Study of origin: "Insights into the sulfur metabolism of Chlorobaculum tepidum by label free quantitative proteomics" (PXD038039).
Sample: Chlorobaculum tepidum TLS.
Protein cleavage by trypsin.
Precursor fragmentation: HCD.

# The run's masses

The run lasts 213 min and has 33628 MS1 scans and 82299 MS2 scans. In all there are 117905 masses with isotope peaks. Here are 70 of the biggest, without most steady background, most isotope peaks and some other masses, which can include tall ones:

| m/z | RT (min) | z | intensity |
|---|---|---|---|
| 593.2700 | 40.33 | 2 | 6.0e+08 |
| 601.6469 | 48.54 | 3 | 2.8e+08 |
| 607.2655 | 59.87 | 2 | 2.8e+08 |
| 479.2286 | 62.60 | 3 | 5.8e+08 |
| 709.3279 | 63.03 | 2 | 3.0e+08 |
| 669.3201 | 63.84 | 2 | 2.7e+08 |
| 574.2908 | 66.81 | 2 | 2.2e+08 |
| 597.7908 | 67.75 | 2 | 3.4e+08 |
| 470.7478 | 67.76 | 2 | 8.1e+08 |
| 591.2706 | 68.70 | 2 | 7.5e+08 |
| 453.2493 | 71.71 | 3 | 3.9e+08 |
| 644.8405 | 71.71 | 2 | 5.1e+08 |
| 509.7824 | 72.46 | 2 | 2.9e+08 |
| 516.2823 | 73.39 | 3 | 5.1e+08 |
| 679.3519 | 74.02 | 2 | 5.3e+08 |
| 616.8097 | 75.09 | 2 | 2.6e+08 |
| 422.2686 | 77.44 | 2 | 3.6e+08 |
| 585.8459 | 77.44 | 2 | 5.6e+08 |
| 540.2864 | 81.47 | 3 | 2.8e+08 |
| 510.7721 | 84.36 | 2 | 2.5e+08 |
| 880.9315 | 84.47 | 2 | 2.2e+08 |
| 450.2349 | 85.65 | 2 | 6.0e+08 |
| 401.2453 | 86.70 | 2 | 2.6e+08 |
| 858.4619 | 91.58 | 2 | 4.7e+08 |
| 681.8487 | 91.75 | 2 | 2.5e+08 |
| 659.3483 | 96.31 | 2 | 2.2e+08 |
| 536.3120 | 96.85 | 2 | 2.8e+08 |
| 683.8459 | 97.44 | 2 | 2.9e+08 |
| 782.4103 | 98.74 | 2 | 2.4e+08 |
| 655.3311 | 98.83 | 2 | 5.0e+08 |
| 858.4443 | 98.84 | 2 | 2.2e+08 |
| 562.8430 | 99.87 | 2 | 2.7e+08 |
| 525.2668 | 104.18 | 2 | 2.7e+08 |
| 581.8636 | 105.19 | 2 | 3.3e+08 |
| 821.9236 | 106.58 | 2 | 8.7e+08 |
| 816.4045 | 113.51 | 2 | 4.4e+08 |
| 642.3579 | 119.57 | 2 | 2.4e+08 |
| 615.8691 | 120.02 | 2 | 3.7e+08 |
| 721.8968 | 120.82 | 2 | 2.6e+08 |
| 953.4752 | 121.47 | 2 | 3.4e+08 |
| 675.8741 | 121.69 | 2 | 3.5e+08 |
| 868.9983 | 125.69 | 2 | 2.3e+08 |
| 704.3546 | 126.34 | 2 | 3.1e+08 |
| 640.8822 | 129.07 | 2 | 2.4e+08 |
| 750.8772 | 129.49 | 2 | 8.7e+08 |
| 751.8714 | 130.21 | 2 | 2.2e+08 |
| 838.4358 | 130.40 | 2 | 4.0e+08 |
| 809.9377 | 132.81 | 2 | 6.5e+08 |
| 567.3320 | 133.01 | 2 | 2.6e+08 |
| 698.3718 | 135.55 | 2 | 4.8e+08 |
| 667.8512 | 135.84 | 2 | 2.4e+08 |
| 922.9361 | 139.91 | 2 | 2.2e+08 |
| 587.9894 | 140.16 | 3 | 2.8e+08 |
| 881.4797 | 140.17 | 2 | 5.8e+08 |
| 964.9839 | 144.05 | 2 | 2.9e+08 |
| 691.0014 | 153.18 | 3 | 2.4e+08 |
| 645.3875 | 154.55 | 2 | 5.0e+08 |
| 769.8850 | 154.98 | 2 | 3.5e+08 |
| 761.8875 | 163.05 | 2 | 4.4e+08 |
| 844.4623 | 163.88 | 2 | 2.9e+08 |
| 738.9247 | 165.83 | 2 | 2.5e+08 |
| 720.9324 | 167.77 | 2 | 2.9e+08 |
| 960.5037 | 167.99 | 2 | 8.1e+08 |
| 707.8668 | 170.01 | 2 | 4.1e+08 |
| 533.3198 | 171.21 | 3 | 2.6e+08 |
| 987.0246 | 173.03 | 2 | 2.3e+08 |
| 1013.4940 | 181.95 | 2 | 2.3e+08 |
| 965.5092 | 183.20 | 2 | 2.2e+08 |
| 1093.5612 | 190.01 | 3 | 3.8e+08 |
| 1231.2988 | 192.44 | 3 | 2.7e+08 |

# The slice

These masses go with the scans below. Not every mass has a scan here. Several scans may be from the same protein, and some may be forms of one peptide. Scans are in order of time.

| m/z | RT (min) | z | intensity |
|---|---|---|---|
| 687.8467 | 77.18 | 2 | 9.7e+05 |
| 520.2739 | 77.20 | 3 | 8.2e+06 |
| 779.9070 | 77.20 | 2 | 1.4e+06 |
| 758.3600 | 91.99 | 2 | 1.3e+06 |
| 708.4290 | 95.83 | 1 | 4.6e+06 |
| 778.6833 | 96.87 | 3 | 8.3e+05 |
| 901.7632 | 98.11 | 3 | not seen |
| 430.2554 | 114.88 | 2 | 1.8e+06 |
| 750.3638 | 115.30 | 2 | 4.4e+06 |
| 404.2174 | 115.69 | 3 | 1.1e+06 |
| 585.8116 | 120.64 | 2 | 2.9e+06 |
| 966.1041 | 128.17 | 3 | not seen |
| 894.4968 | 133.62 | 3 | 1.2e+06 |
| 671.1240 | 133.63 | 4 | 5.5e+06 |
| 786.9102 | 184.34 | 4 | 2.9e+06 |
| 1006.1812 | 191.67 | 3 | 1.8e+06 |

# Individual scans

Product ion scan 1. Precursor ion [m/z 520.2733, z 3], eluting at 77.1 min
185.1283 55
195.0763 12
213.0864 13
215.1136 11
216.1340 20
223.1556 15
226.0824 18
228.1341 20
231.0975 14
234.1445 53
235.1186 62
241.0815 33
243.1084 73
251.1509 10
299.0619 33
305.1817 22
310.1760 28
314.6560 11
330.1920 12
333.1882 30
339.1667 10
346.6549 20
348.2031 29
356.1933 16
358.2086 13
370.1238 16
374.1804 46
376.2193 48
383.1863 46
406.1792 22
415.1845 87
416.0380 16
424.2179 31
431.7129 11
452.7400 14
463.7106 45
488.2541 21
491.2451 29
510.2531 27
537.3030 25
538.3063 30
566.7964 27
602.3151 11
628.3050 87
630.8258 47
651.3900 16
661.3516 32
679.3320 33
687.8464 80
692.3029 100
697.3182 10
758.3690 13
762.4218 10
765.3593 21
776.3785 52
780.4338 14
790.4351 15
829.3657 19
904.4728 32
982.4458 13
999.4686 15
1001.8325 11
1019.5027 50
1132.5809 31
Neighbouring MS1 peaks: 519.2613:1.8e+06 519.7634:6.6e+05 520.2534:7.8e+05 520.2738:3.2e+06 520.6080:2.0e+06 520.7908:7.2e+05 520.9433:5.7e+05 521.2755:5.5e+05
Matched peaks: y2 +SK (234.1445), y3 +A (305.1817), y4 +A (376.2193), y5 +D (491.2451), y7 +GL (661.3516), y8 +D (776.3785), y9 +K (904.4728), y9++ (452.7400), y10 +D (1019.5027), y10++ (510.2531), y11 +L (1132.5809), y11++ (566.7964), y12++ +A (602.3151), y13++ +G (630.8258), y14++ +N (687.8464), b2 +AL (185.1283), b4 +NG (356.1933), y2-H2O (216.1340), y4-H2O (358.2086), y8-H2O (758.3690), y14-NH3++ (679.3320), b4-NH3 (339.1667), internal NGA (243.1084)
What it could be:
1. ALNGALDKDGLDAASK (very strong)
Protein: Cysteine--tRNA ligase (cysS, Q8KAK2)

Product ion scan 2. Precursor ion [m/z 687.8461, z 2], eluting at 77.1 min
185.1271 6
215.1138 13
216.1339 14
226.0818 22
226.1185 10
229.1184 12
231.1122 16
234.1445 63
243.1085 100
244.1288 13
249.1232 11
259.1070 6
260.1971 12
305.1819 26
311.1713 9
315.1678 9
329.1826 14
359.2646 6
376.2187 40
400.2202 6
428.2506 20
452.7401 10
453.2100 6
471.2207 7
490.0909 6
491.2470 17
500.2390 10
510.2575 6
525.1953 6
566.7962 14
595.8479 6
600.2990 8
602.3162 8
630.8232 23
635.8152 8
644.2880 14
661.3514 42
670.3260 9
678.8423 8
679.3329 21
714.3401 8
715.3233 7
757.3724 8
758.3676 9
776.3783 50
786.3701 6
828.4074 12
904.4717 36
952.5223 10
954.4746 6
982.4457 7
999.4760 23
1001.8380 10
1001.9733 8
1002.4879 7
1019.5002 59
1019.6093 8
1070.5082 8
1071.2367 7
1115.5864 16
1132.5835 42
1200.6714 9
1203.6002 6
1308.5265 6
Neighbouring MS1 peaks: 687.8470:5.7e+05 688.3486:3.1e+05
Against scan 1, this peptide measures about 184.12 Da lighter. The two peak together, so the shorter may have broken off the longer in the ion source. Shared peaks include that scan's y9, y9++, y10, y10++, y11, y11++, y12++ and y13++.
Matched peaks: y2 +SK (234.1445), y3 +A (305.1819), y4 +A (376.2187), y5 +D (491.2470), y7 +GL (661.3514), y8 +D (776.3783), y9 +K (904.4717), y9++ (452.7401), y10 +D (1019.5002), y10++ (510.2575), y11 +L (1132.5835), y11++ (566.7962), y12++ +A (602.3162), y13++ +G (630.8232), b3 +NGA (243.1085), b5 +LD (471.2207), b7 +KD (714.3401), b10 +GLD (999.4760), b10++ (500.2390), b11 +A (1070.5082), y2-H2O (216.1339), y8-H2O (758.3676), b3-NH3 (226.0818), b5-H2O (453.2100), b10-NH3 (982.4457), a3 (215.1138), p-H2O++ (678.8423), p-NH3++ (679.3329), internal AL (185.1271), internal LD (229.1184), internal DK (244.1288), internal ALDK (428.2506)
What it could be:
1. NGALDKDGLDAASK (very strong)
Protein: Cysteine--tRNA ligase (cysS, Q8KAK2)

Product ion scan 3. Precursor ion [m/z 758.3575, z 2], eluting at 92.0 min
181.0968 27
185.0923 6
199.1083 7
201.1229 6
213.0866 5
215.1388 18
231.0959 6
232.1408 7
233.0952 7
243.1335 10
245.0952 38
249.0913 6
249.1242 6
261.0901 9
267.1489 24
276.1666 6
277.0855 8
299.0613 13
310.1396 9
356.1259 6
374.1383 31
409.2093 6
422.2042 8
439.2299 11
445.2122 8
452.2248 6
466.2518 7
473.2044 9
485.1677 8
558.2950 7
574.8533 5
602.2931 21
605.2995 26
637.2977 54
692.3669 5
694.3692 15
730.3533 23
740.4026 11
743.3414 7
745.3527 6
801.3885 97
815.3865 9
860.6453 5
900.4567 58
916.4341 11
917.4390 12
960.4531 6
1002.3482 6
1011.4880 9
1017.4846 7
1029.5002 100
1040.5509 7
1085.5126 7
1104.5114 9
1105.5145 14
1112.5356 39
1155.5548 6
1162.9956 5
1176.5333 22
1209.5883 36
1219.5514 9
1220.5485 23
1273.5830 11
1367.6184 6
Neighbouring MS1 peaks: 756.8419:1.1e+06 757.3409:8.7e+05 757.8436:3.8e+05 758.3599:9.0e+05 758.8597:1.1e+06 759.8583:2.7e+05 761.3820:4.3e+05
Matched peaks: y2 +TR (276.1666), y3 +Y (439.2299), y4 +Y (602.2931), y5 +Q (730.3533), y6 +A (801.3885), y7 +V (900.4567), y8 +E (1029.5002), y9 +M[+15.9949] (1176.5333), y10 +P (1273.5830), y10++ (637.2977), b2 +IE (243.1335), y3-NH3 (422.2042), y8-H2O (1011.4880), y9-CH4SO (1112.5356), y10-CH4SO (1209.5883), y10-CH4SO++ (605.2995), a2 (215.1388), internal PM[+15.9949] (245.0952), internal M[+15.9949]E-CO (249.0913), internal M[+15.9949]E (277.0855), internal EPM[+15.9949]-H2O (356.1259), internal EPM[+15.9949] (374.1383), internal PM[+15.9949]EV (473.2044)
What it could be:
1. IEPM[+15.9949]EVAQYYTR (very strong)
Protein: Cysteine--tRNA ligase (cysS, Q8KAK2)

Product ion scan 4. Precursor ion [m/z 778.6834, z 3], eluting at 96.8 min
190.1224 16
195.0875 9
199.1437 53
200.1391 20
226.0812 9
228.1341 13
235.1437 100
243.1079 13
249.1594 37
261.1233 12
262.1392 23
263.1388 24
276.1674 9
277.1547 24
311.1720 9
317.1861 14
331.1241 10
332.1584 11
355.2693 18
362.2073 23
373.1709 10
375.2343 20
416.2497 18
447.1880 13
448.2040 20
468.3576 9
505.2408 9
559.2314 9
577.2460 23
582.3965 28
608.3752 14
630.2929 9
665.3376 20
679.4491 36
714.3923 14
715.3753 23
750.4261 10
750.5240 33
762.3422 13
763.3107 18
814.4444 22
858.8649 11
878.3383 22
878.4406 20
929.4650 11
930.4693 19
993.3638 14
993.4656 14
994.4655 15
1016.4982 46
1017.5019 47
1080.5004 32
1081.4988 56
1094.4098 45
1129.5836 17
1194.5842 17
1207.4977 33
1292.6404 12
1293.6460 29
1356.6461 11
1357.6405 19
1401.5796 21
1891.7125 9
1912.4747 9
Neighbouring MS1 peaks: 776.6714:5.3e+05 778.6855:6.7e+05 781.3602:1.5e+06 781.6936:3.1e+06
Matched peaks: y2 +DK (262.1392), y4 +GE (448.2040), y5 +E (577.2460), y7 +AD (763.3107), y8 +D (878.3383), y9 +D (993.3638), y10 +T (1094.4098), y11 +L (1207.4977), y13 +GH (1401.5796), y16++ +TDV (858.8649), b2 +YV (263.1388), b4 +QN (505.2408), y3-H2O (373.1709), y5-H2O (559.2314), a2 (235.1437)
What it could be:
1. YVQNITDVGHLTDDADEGEDK (very strong)
Protein: Cysteine--tRNA ligase (cysS, Q8KAK2)
Apparently also in the isolation window: VVYLSDGEM[+15.9949]AVVTR (2+), giving b2 (199.1437), y2 (276.1674), b3 (362.2073), y3 (375.2343), y8 (878.4406), y9 (993.4656), y10 (1080.5004), y12 (1356.6461)

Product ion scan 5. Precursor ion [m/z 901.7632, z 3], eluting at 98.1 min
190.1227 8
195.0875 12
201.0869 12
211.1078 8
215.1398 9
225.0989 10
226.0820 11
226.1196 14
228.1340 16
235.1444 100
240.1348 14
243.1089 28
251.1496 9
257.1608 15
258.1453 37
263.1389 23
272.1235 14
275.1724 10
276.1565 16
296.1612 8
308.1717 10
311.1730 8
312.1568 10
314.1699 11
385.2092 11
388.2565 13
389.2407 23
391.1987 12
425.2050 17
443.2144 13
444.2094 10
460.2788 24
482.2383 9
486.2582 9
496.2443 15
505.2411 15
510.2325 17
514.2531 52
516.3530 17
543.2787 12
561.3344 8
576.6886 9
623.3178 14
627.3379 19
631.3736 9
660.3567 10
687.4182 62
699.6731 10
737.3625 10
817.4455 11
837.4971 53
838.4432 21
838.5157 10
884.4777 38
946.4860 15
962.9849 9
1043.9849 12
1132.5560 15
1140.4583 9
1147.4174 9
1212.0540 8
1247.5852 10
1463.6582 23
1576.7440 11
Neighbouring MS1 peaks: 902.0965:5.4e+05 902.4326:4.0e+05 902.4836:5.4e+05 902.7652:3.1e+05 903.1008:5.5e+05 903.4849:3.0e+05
Compared with scan 4, the neutral mass is about 369.24 Da heavier. The peaks in common include that scan's b2 and b4. Shifted by that mass: scan 4's y2 to 631.3736 (y5 here), y4 to 817.4455 (y7 here), y5 to 946.4860 (y8 here), y7 to 1132.5560 (y10 here), y8 to 1247.5852 (y11 here).
Matched peaks: y2 +QK (275.1724), y3 +I (388.2565), y4 +K (516.3530), y5 +D (631.3736), y7 +GE (817.4455), y8 +E (946.4860), y10 +AD (1132.5560), y11 +D (1247.5852), y13 +TD (1463.6582), y14 +L (1576.7440), b2 +YV (263.1389), b3 +Q (391.1987), b4 +N (505.2411), y2-H2O (257.1608), y2-NH3 (258.1453), a2 (235.1444), internal DVG (272.1235), internal GHL (308.1717), internal NITD (444.2094), internal EDKI (486.2582)
What it could be:
1. YVQNITDVGHLTDDADEGEDKIQK (very strong)
Protein: Cysteine--tRNA ligase (cysS, Q8KAK2)

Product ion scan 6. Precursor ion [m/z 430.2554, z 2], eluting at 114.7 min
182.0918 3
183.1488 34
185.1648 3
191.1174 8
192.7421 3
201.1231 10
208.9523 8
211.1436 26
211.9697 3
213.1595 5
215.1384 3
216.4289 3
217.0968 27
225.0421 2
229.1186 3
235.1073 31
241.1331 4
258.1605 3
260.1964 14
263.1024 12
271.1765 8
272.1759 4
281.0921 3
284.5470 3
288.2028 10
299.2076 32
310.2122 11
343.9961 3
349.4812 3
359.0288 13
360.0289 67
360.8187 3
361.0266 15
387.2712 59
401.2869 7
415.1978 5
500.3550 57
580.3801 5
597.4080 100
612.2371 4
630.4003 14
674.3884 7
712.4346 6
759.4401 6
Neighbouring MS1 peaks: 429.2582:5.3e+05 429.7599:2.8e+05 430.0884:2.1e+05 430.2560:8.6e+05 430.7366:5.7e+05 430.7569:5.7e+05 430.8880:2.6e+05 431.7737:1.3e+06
Matched peaks: y2 +IR (288.2028), y3 +V (387.2712), y4 +L (500.3550), y5 +P (597.4080), y5++ (299.2076), y6 +D (712.4346), b2 +FD (263.1024), y2-NH3 (271.1765), y5-NH3 (580.3801), a2 (235.1073), internal PL-CO (183.1488), internal LV-CO (185.1648), internal PL (211.1436), internal LV (213.1595), internal PLV (310.2122)
What it could be:
1. FDPLVIR (very strong)
Protein: Cysteine--tRNA ligase (cysS, Q8KAK2)

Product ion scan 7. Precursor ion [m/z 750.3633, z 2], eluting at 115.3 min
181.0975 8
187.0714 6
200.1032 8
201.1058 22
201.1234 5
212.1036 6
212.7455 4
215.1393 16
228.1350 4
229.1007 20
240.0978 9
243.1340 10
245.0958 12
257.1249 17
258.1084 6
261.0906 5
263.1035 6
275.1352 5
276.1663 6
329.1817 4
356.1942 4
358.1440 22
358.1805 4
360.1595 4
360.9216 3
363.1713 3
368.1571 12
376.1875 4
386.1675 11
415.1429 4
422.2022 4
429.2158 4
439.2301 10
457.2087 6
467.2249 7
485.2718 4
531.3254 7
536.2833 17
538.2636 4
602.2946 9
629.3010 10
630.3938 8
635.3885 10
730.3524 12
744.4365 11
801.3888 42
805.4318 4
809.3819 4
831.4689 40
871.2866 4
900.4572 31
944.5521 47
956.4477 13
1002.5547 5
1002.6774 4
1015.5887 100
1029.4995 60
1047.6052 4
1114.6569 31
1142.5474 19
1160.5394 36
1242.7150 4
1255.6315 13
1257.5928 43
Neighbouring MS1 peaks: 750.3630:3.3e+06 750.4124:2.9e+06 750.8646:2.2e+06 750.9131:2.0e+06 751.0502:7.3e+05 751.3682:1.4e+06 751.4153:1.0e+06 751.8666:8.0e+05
Against scan 3, this peptide measures about 15.99 Da lighter. The peaks in common include that scan's b2, y2, y3, y4, y5, y6, y7 and y8. Shifted by that mass, divided by the ion's charge: scan 3's y9 to 1160.5394, y10 to 1257.5928, y10++ to 629.3010.
Matched peaks: y2 +TR (276.1663), y3 +Y (439.2301), y4 +Y (602.2946), y5 +Q (730.3524), y6 +A (801.3888), y7 +V (900.4572), y8 +E (1029.4995), y9 +M (1160.5394), y10 +P (1257.5928), y10++ (629.3010), b2 +IE (243.1340), y3-NH3 (422.2022), a2 (215.1393), internal EPM (358.1440), internal MEV (360.1595), internal PMEV (457.2087)
What it could be:
1. IEPMEVAQYYTR (very strong)
Protein: Cysteine--tRNA ligase (cysS, Q8KAK2)
Apparently also in the isolation window: EGAQVALSNVATAIR (2+), giving b2 (187.0714), b3 (258.1084), b4 (386.1675), y5 (531.3254), y6 (630.3938), y7 (744.4365), y8 (831.4689), y9 (944.5521), y10 (1015.5887), y11 (1114.6569), y12 (1242.7150)

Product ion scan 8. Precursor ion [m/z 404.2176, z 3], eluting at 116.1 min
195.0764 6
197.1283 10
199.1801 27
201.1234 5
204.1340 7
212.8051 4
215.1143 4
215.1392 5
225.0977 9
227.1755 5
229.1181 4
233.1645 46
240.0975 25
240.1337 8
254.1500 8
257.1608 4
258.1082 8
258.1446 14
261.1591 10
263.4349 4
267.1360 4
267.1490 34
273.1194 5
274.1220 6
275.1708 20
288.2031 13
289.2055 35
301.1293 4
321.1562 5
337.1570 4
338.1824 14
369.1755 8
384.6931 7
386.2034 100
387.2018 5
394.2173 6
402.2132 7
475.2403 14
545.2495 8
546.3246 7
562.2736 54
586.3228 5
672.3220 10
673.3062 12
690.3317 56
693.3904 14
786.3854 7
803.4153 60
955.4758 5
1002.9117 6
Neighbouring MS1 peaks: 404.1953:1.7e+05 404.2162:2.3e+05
Matched peaks: y2 +YR (338.1824), y3 +H (475.2403), y4 +S (562.2736), y5 +Q (690.3317), y6 +L (803.4153), y6++ (402.2132), y2-NH3 (321.1562), y4-NH3 (545.2495), y5-H2O (672.3220), y5-NH3 (673.3062), y5-NH3++ (337.1570), y6-NH3 (786.3854), a2 (267.1490)
What it could be:
1. FFILQSHYR (very strong)
Protein: Cysteine--tRNA ligase (cysS, Q8KAK2)

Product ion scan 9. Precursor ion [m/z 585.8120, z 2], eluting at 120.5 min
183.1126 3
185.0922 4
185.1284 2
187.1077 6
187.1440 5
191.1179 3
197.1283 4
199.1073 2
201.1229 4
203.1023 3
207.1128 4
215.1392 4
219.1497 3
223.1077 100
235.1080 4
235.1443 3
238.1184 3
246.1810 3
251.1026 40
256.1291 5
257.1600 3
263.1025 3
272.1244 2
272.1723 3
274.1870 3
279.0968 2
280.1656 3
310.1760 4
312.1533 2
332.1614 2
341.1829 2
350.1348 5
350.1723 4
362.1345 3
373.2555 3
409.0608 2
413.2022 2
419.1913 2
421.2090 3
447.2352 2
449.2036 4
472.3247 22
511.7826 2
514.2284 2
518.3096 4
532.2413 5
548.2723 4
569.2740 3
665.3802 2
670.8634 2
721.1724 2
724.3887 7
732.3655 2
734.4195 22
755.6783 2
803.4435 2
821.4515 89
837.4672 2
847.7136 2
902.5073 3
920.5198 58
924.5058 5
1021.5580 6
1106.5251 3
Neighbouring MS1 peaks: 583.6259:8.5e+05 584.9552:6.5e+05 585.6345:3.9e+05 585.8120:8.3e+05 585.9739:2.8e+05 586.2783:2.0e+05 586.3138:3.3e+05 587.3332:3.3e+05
Matched peaks: y2 +VR (274.1870), y3 +V (373.2555), y4 +V (472.3247), y6 +FD (734.4195), y7 +S (821.4515), y8 +V (920.5198), b2 +SY (251.1026), b3 +V (350.1723), y2-NH3 (257.1600), y7-H2O (803.4435), y8-H2O (902.5073), b3-H2O (332.1614), b4-H2O (419.1913), a2 (223.1077), internal VS (187.1077), internal SF-CO (207.1128), internal SF (235.1080), internal FD (263.1025), internal SFD (350.1348), internal VSFD (449.2036)
What it could be:
1. SYVSFDVVVR (very strong)
Protein: Cysteine--tRNA ligase (cysS, Q8KAK2)

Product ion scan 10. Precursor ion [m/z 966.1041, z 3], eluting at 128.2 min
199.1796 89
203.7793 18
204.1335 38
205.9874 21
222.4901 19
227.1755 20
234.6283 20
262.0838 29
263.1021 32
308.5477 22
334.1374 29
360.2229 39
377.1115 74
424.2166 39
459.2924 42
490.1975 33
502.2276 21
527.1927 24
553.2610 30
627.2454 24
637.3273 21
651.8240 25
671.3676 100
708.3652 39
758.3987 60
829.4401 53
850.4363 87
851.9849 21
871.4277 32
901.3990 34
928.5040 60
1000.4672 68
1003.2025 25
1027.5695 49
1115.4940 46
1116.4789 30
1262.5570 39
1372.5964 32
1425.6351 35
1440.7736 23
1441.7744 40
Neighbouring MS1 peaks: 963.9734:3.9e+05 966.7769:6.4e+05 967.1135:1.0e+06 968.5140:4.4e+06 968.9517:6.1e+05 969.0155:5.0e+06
Matched peaks: y2 +GK (204.1335), y4 +GY (424.2166), y5 +E (553.2610), y8 +NSF (901.3990), y10 +DV (1115.4940), y11 +F (1262.5570), y12 +Y (1425.6351), b2 +LI (227.1755), b6 (637.3273), b7 +A (708.3652), b8 +Y (871.4277), b9 +E (1000.4672), b13 (1372.5964), a2 (199.1796), internal FEG (334.1374)
What it could be:
1. LIESGHAYESNGNVYFDVNSFEGYGK (very strong)
Protein: Cysteine--tRNA ligase (cysS, Q8KAK2)

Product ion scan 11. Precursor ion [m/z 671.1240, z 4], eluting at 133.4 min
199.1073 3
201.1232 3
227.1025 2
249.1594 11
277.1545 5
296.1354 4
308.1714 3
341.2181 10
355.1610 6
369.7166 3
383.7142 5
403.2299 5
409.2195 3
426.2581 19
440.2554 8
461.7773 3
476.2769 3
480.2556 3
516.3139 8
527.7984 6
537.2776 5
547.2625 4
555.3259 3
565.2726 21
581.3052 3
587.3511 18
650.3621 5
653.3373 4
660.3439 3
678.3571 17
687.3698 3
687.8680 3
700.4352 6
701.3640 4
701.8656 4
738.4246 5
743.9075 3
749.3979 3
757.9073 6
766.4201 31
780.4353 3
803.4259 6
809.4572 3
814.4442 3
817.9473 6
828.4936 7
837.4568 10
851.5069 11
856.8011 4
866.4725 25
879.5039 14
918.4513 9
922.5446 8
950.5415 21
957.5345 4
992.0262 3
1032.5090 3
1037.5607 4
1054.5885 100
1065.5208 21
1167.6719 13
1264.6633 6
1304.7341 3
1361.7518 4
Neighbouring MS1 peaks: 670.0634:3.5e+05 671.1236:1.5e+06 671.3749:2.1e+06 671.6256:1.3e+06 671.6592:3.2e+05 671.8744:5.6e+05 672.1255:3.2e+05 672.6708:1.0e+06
Matched peaks: y3 +VER (403.2299), y4 +L (516.3139), y5 +A (587.3511), y6 +I (700.4352), y7 +Q (828.4936), y8 +E (957.5345), y9 +P (1054.5885), y9++ (527.7984), y10 +I (1167.6719), y11 +H (1304.7341), y12 +G (1361.7518), y15++ +TAT (817.9473), y16++ +P (866.4725), y24+++ (856.8011), b5 (555.3259), b7 +PN (766.4201), b7++ (383.7142), b8 +I (879.5039), b8++ (440.2554), b9 +A (950.5415), b15++ (757.9073), b16++ +I (814.4442), y9-NH3 (1037.5607), b7-NH3 (749.3979), a7 (738.4246), a8 (851.5069), a9 (922.5446), internal PT (199.1073), internal PE (227.1025), internal TGH (296.1354), internal GHI (308.1714), internal PEQ (355.1610), internal TGHI (409.2195), internal PTATGH (565.2726)
What it could be:
1. LGVERPNIAPTATGHIPEQIALVER (very strong)
Protein: Cysteine--tRNA ligase (cysS, Q8KAK2)

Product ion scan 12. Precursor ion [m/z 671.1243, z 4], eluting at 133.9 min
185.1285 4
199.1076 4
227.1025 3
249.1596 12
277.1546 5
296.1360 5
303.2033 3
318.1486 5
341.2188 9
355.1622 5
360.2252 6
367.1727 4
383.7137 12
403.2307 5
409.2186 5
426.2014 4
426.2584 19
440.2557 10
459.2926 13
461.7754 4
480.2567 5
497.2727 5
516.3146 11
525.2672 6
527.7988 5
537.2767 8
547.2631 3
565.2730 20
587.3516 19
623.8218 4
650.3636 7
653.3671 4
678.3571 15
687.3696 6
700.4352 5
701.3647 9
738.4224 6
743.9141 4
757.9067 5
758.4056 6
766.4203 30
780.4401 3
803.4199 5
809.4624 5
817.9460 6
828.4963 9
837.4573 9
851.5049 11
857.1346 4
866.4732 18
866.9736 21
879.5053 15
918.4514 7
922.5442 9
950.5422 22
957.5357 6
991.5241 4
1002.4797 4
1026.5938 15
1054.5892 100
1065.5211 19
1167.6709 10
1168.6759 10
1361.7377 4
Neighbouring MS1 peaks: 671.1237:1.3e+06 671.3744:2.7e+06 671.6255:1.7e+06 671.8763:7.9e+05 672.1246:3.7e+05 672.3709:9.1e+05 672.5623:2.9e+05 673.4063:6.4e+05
The same precursor as scan 11. Shared peaks include that scan's y6, y7, y8, y9, y9++, y10, y15++ and y16++.
Matched peaks: y3 +VER (403.2307), y4 +L (516.3146), y5 +A (587.3516), y6 +I (700.4352), y7 +Q (828.4963), y8 +E (957.5357), y9 +P (1054.5892), y9++ (527.7988), y10 +I (1167.6709), y15++ (817.9460), y16++ +P (866.4732), b7 (766.4203), b7++ (383.7137), b8 +I (879.5053), b8++ (440.2557), b9 +A (950.5422), b15++ (757.9067), b19++ (991.5241), a7 (738.4224), a8 (851.5049), a9 (922.5442), internal IA (185.1285), internal PT (199.1076), internal PE (227.1025), internal TGH (296.1360), internal PEQ (355.1622), internal ATGH (367.1727), internal TGHI (409.2186), internal PTATGH (565.2730), b15++ isotope (758.4056), y16++ isotope (866.9736), y10 isotope (1168.6759)
What it could be:
1. LGVERPNIAPTATGHIPEQIALVER (very strong)
Protein: Cysteine--tRNA ligase (cysS, Q8KAK2)

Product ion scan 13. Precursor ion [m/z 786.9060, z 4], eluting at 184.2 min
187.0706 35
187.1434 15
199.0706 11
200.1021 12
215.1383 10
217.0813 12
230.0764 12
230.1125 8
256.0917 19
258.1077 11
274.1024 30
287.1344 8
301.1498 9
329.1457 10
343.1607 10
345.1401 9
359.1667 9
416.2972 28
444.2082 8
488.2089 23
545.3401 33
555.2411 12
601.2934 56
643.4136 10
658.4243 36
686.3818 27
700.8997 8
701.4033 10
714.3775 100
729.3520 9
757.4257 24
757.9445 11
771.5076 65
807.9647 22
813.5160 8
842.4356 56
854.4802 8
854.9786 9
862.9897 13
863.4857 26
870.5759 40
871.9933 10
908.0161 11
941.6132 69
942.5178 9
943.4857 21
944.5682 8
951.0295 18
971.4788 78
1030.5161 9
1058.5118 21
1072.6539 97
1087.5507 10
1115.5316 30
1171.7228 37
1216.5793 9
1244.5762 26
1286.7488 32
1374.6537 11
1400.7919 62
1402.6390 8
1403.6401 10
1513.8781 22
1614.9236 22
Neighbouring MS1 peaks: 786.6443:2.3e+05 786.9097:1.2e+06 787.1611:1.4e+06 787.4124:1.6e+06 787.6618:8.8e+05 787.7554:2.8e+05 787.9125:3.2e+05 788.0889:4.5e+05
Matched peaks: y3 +LRK (416.2972), y4 +E (545.3401), y5 +L (658.4243), y6 +L (771.5076), y7 +V (870.5759), y8 +A (941.6132), y9 +M (1072.6539), y10 +V (1171.7228), y11 +D (1286.7488), y12 +N (1400.7919), y12++ (700.8997), y13 +L (1513.8781), y14 +T (1614.9236), y14++ (807.9647), y15++ +Q (871.9933), y17++ +SA (951.0295), b3 +SRD (359.1667), b4 +E (488.2089), b5 +L (601.2934), b5++ (301.1498), b6 +L (714.3775), b8 +AG (842.4356), b9 +E (971.4788), b10 +S (1058.5118), b11 +G (1115.5316), b12 +E (1244.5762), b14 +SA (1402.6390), y15-H2O++ (862.9897), y15-NH3++ (863.4857), y17-NH3++ (942.5178), a6 (686.3818), a9 (943.4857), a10 (1030.5161), a12 (1216.5793), a14 (1374.6537), internal GE (187.0706), internal TL-CO (187.1434), internal ES-H2O (199.0706), internal AQ (200.1021), internal TL (215.1383), internal ES (217.0813), internal ND (230.0764), internal QT (230.1125), internal GES-H2O (256.0917), internal AGE (258.1077), internal GES (274.1024), internal SAQ (287.1344), internal NDV (329.1457), internal LND (343.1607), internal AGES (345.1401), internal TLND (444.2082), y12++ isotope (701.4033), b14 isotope (1403.6401)
What it could be:
1. SRDELLAGESGESAQTLNDVMAVLLELRK (strong)
Protein: Cysteine--tRNA ligase (cysS, Q8KAK2)

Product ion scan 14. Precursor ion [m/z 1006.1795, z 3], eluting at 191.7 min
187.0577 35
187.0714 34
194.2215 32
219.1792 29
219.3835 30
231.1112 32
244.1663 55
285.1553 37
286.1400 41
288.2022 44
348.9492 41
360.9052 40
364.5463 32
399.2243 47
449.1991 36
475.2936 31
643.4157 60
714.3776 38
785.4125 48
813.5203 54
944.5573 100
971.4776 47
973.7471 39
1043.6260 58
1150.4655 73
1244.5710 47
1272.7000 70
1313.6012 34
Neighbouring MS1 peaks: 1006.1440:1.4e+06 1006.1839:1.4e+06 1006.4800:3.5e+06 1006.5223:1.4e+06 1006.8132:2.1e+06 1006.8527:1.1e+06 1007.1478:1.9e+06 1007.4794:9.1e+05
Compared with scan 13, this peptide measures about 128.08 Da lighter. Recurring here: that scan's b6, b9 and b12. Shifted by that mass: that scan's y6 to 643.4157 (y5 here), y8 to 813.5203 (y7 here), y9 to 944.5573 (y8 here), y10 to 1043.6260 (y9 here), y12 to 1272.7000 (y11 here).
Matched peaks: y2 +LR (288.2022), y5 +LLE (643.4157), y7 +AV (813.5203), y8 +M (944.5573), y9 +V (1043.6260), y11 +ND (1272.7000), b6 (714.3776), b7 +A (785.4125), b9 +GE (971.4776), b12 +SGE (1244.5710), b13-H2O (1313.6012), internal GE (187.0714)
What it could be:
1. SRDELLAGESGESAQTLNDVMAVLLELR (strong)
Protein: Cysteine--tRNA ligase (cysS, Q8KAK2)

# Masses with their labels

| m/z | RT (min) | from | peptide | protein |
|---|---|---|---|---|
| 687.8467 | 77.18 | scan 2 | NGALDKDGLDAASK | cysS |
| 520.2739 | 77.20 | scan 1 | ALNGALDKDGLDAASK | cysS |
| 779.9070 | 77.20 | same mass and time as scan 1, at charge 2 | ALNGALDKDGLDAASK | cysS |
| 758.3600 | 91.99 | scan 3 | IEPM[+15.9949]EVAQYYTR | cysS |
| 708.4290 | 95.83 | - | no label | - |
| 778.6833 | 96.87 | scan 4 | YVQNITDVGHLTDDADEGEDK | cysS |
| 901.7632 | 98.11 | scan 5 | YVQNITDVGHLTDDADEGEDKIQK | cysS |
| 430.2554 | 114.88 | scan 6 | FDPLVIR | cysS |
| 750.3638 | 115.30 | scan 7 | IEPMEVAQYYTR | cysS |
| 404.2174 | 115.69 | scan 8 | FFILQSHYR | cysS |
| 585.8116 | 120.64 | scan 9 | SYVSFDVVVR | cysS |
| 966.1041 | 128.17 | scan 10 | LIESGHAYESNGNVYFDVNSFEGYGK | cysS |
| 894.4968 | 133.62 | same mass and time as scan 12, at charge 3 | LGVERPNIAPTATGHIPEQIALVER | cysS |
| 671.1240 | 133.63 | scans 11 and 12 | LGVERPNIAPTATGHIPEQIALVER | cysS |
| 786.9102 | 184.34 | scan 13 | SRDELLAGESGESAQTLNDVMAVLLELRK | cysS |
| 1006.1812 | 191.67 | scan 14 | SRDELLAGESGESAQTLNDVMAVLLELR | cysS |

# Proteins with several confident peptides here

- Scans 1, 2, 3, 4, 5, 6, 7, 8, 9, 10, 11, 12, 13 and 14: 12 peptides of Cysteine--tRNA ligase (cysS, Q8KAK2). These scans cover residues 45-54, 69-92, 99-110, 119-169, 301-316, 385-400 and 420-448 of its 487 residues.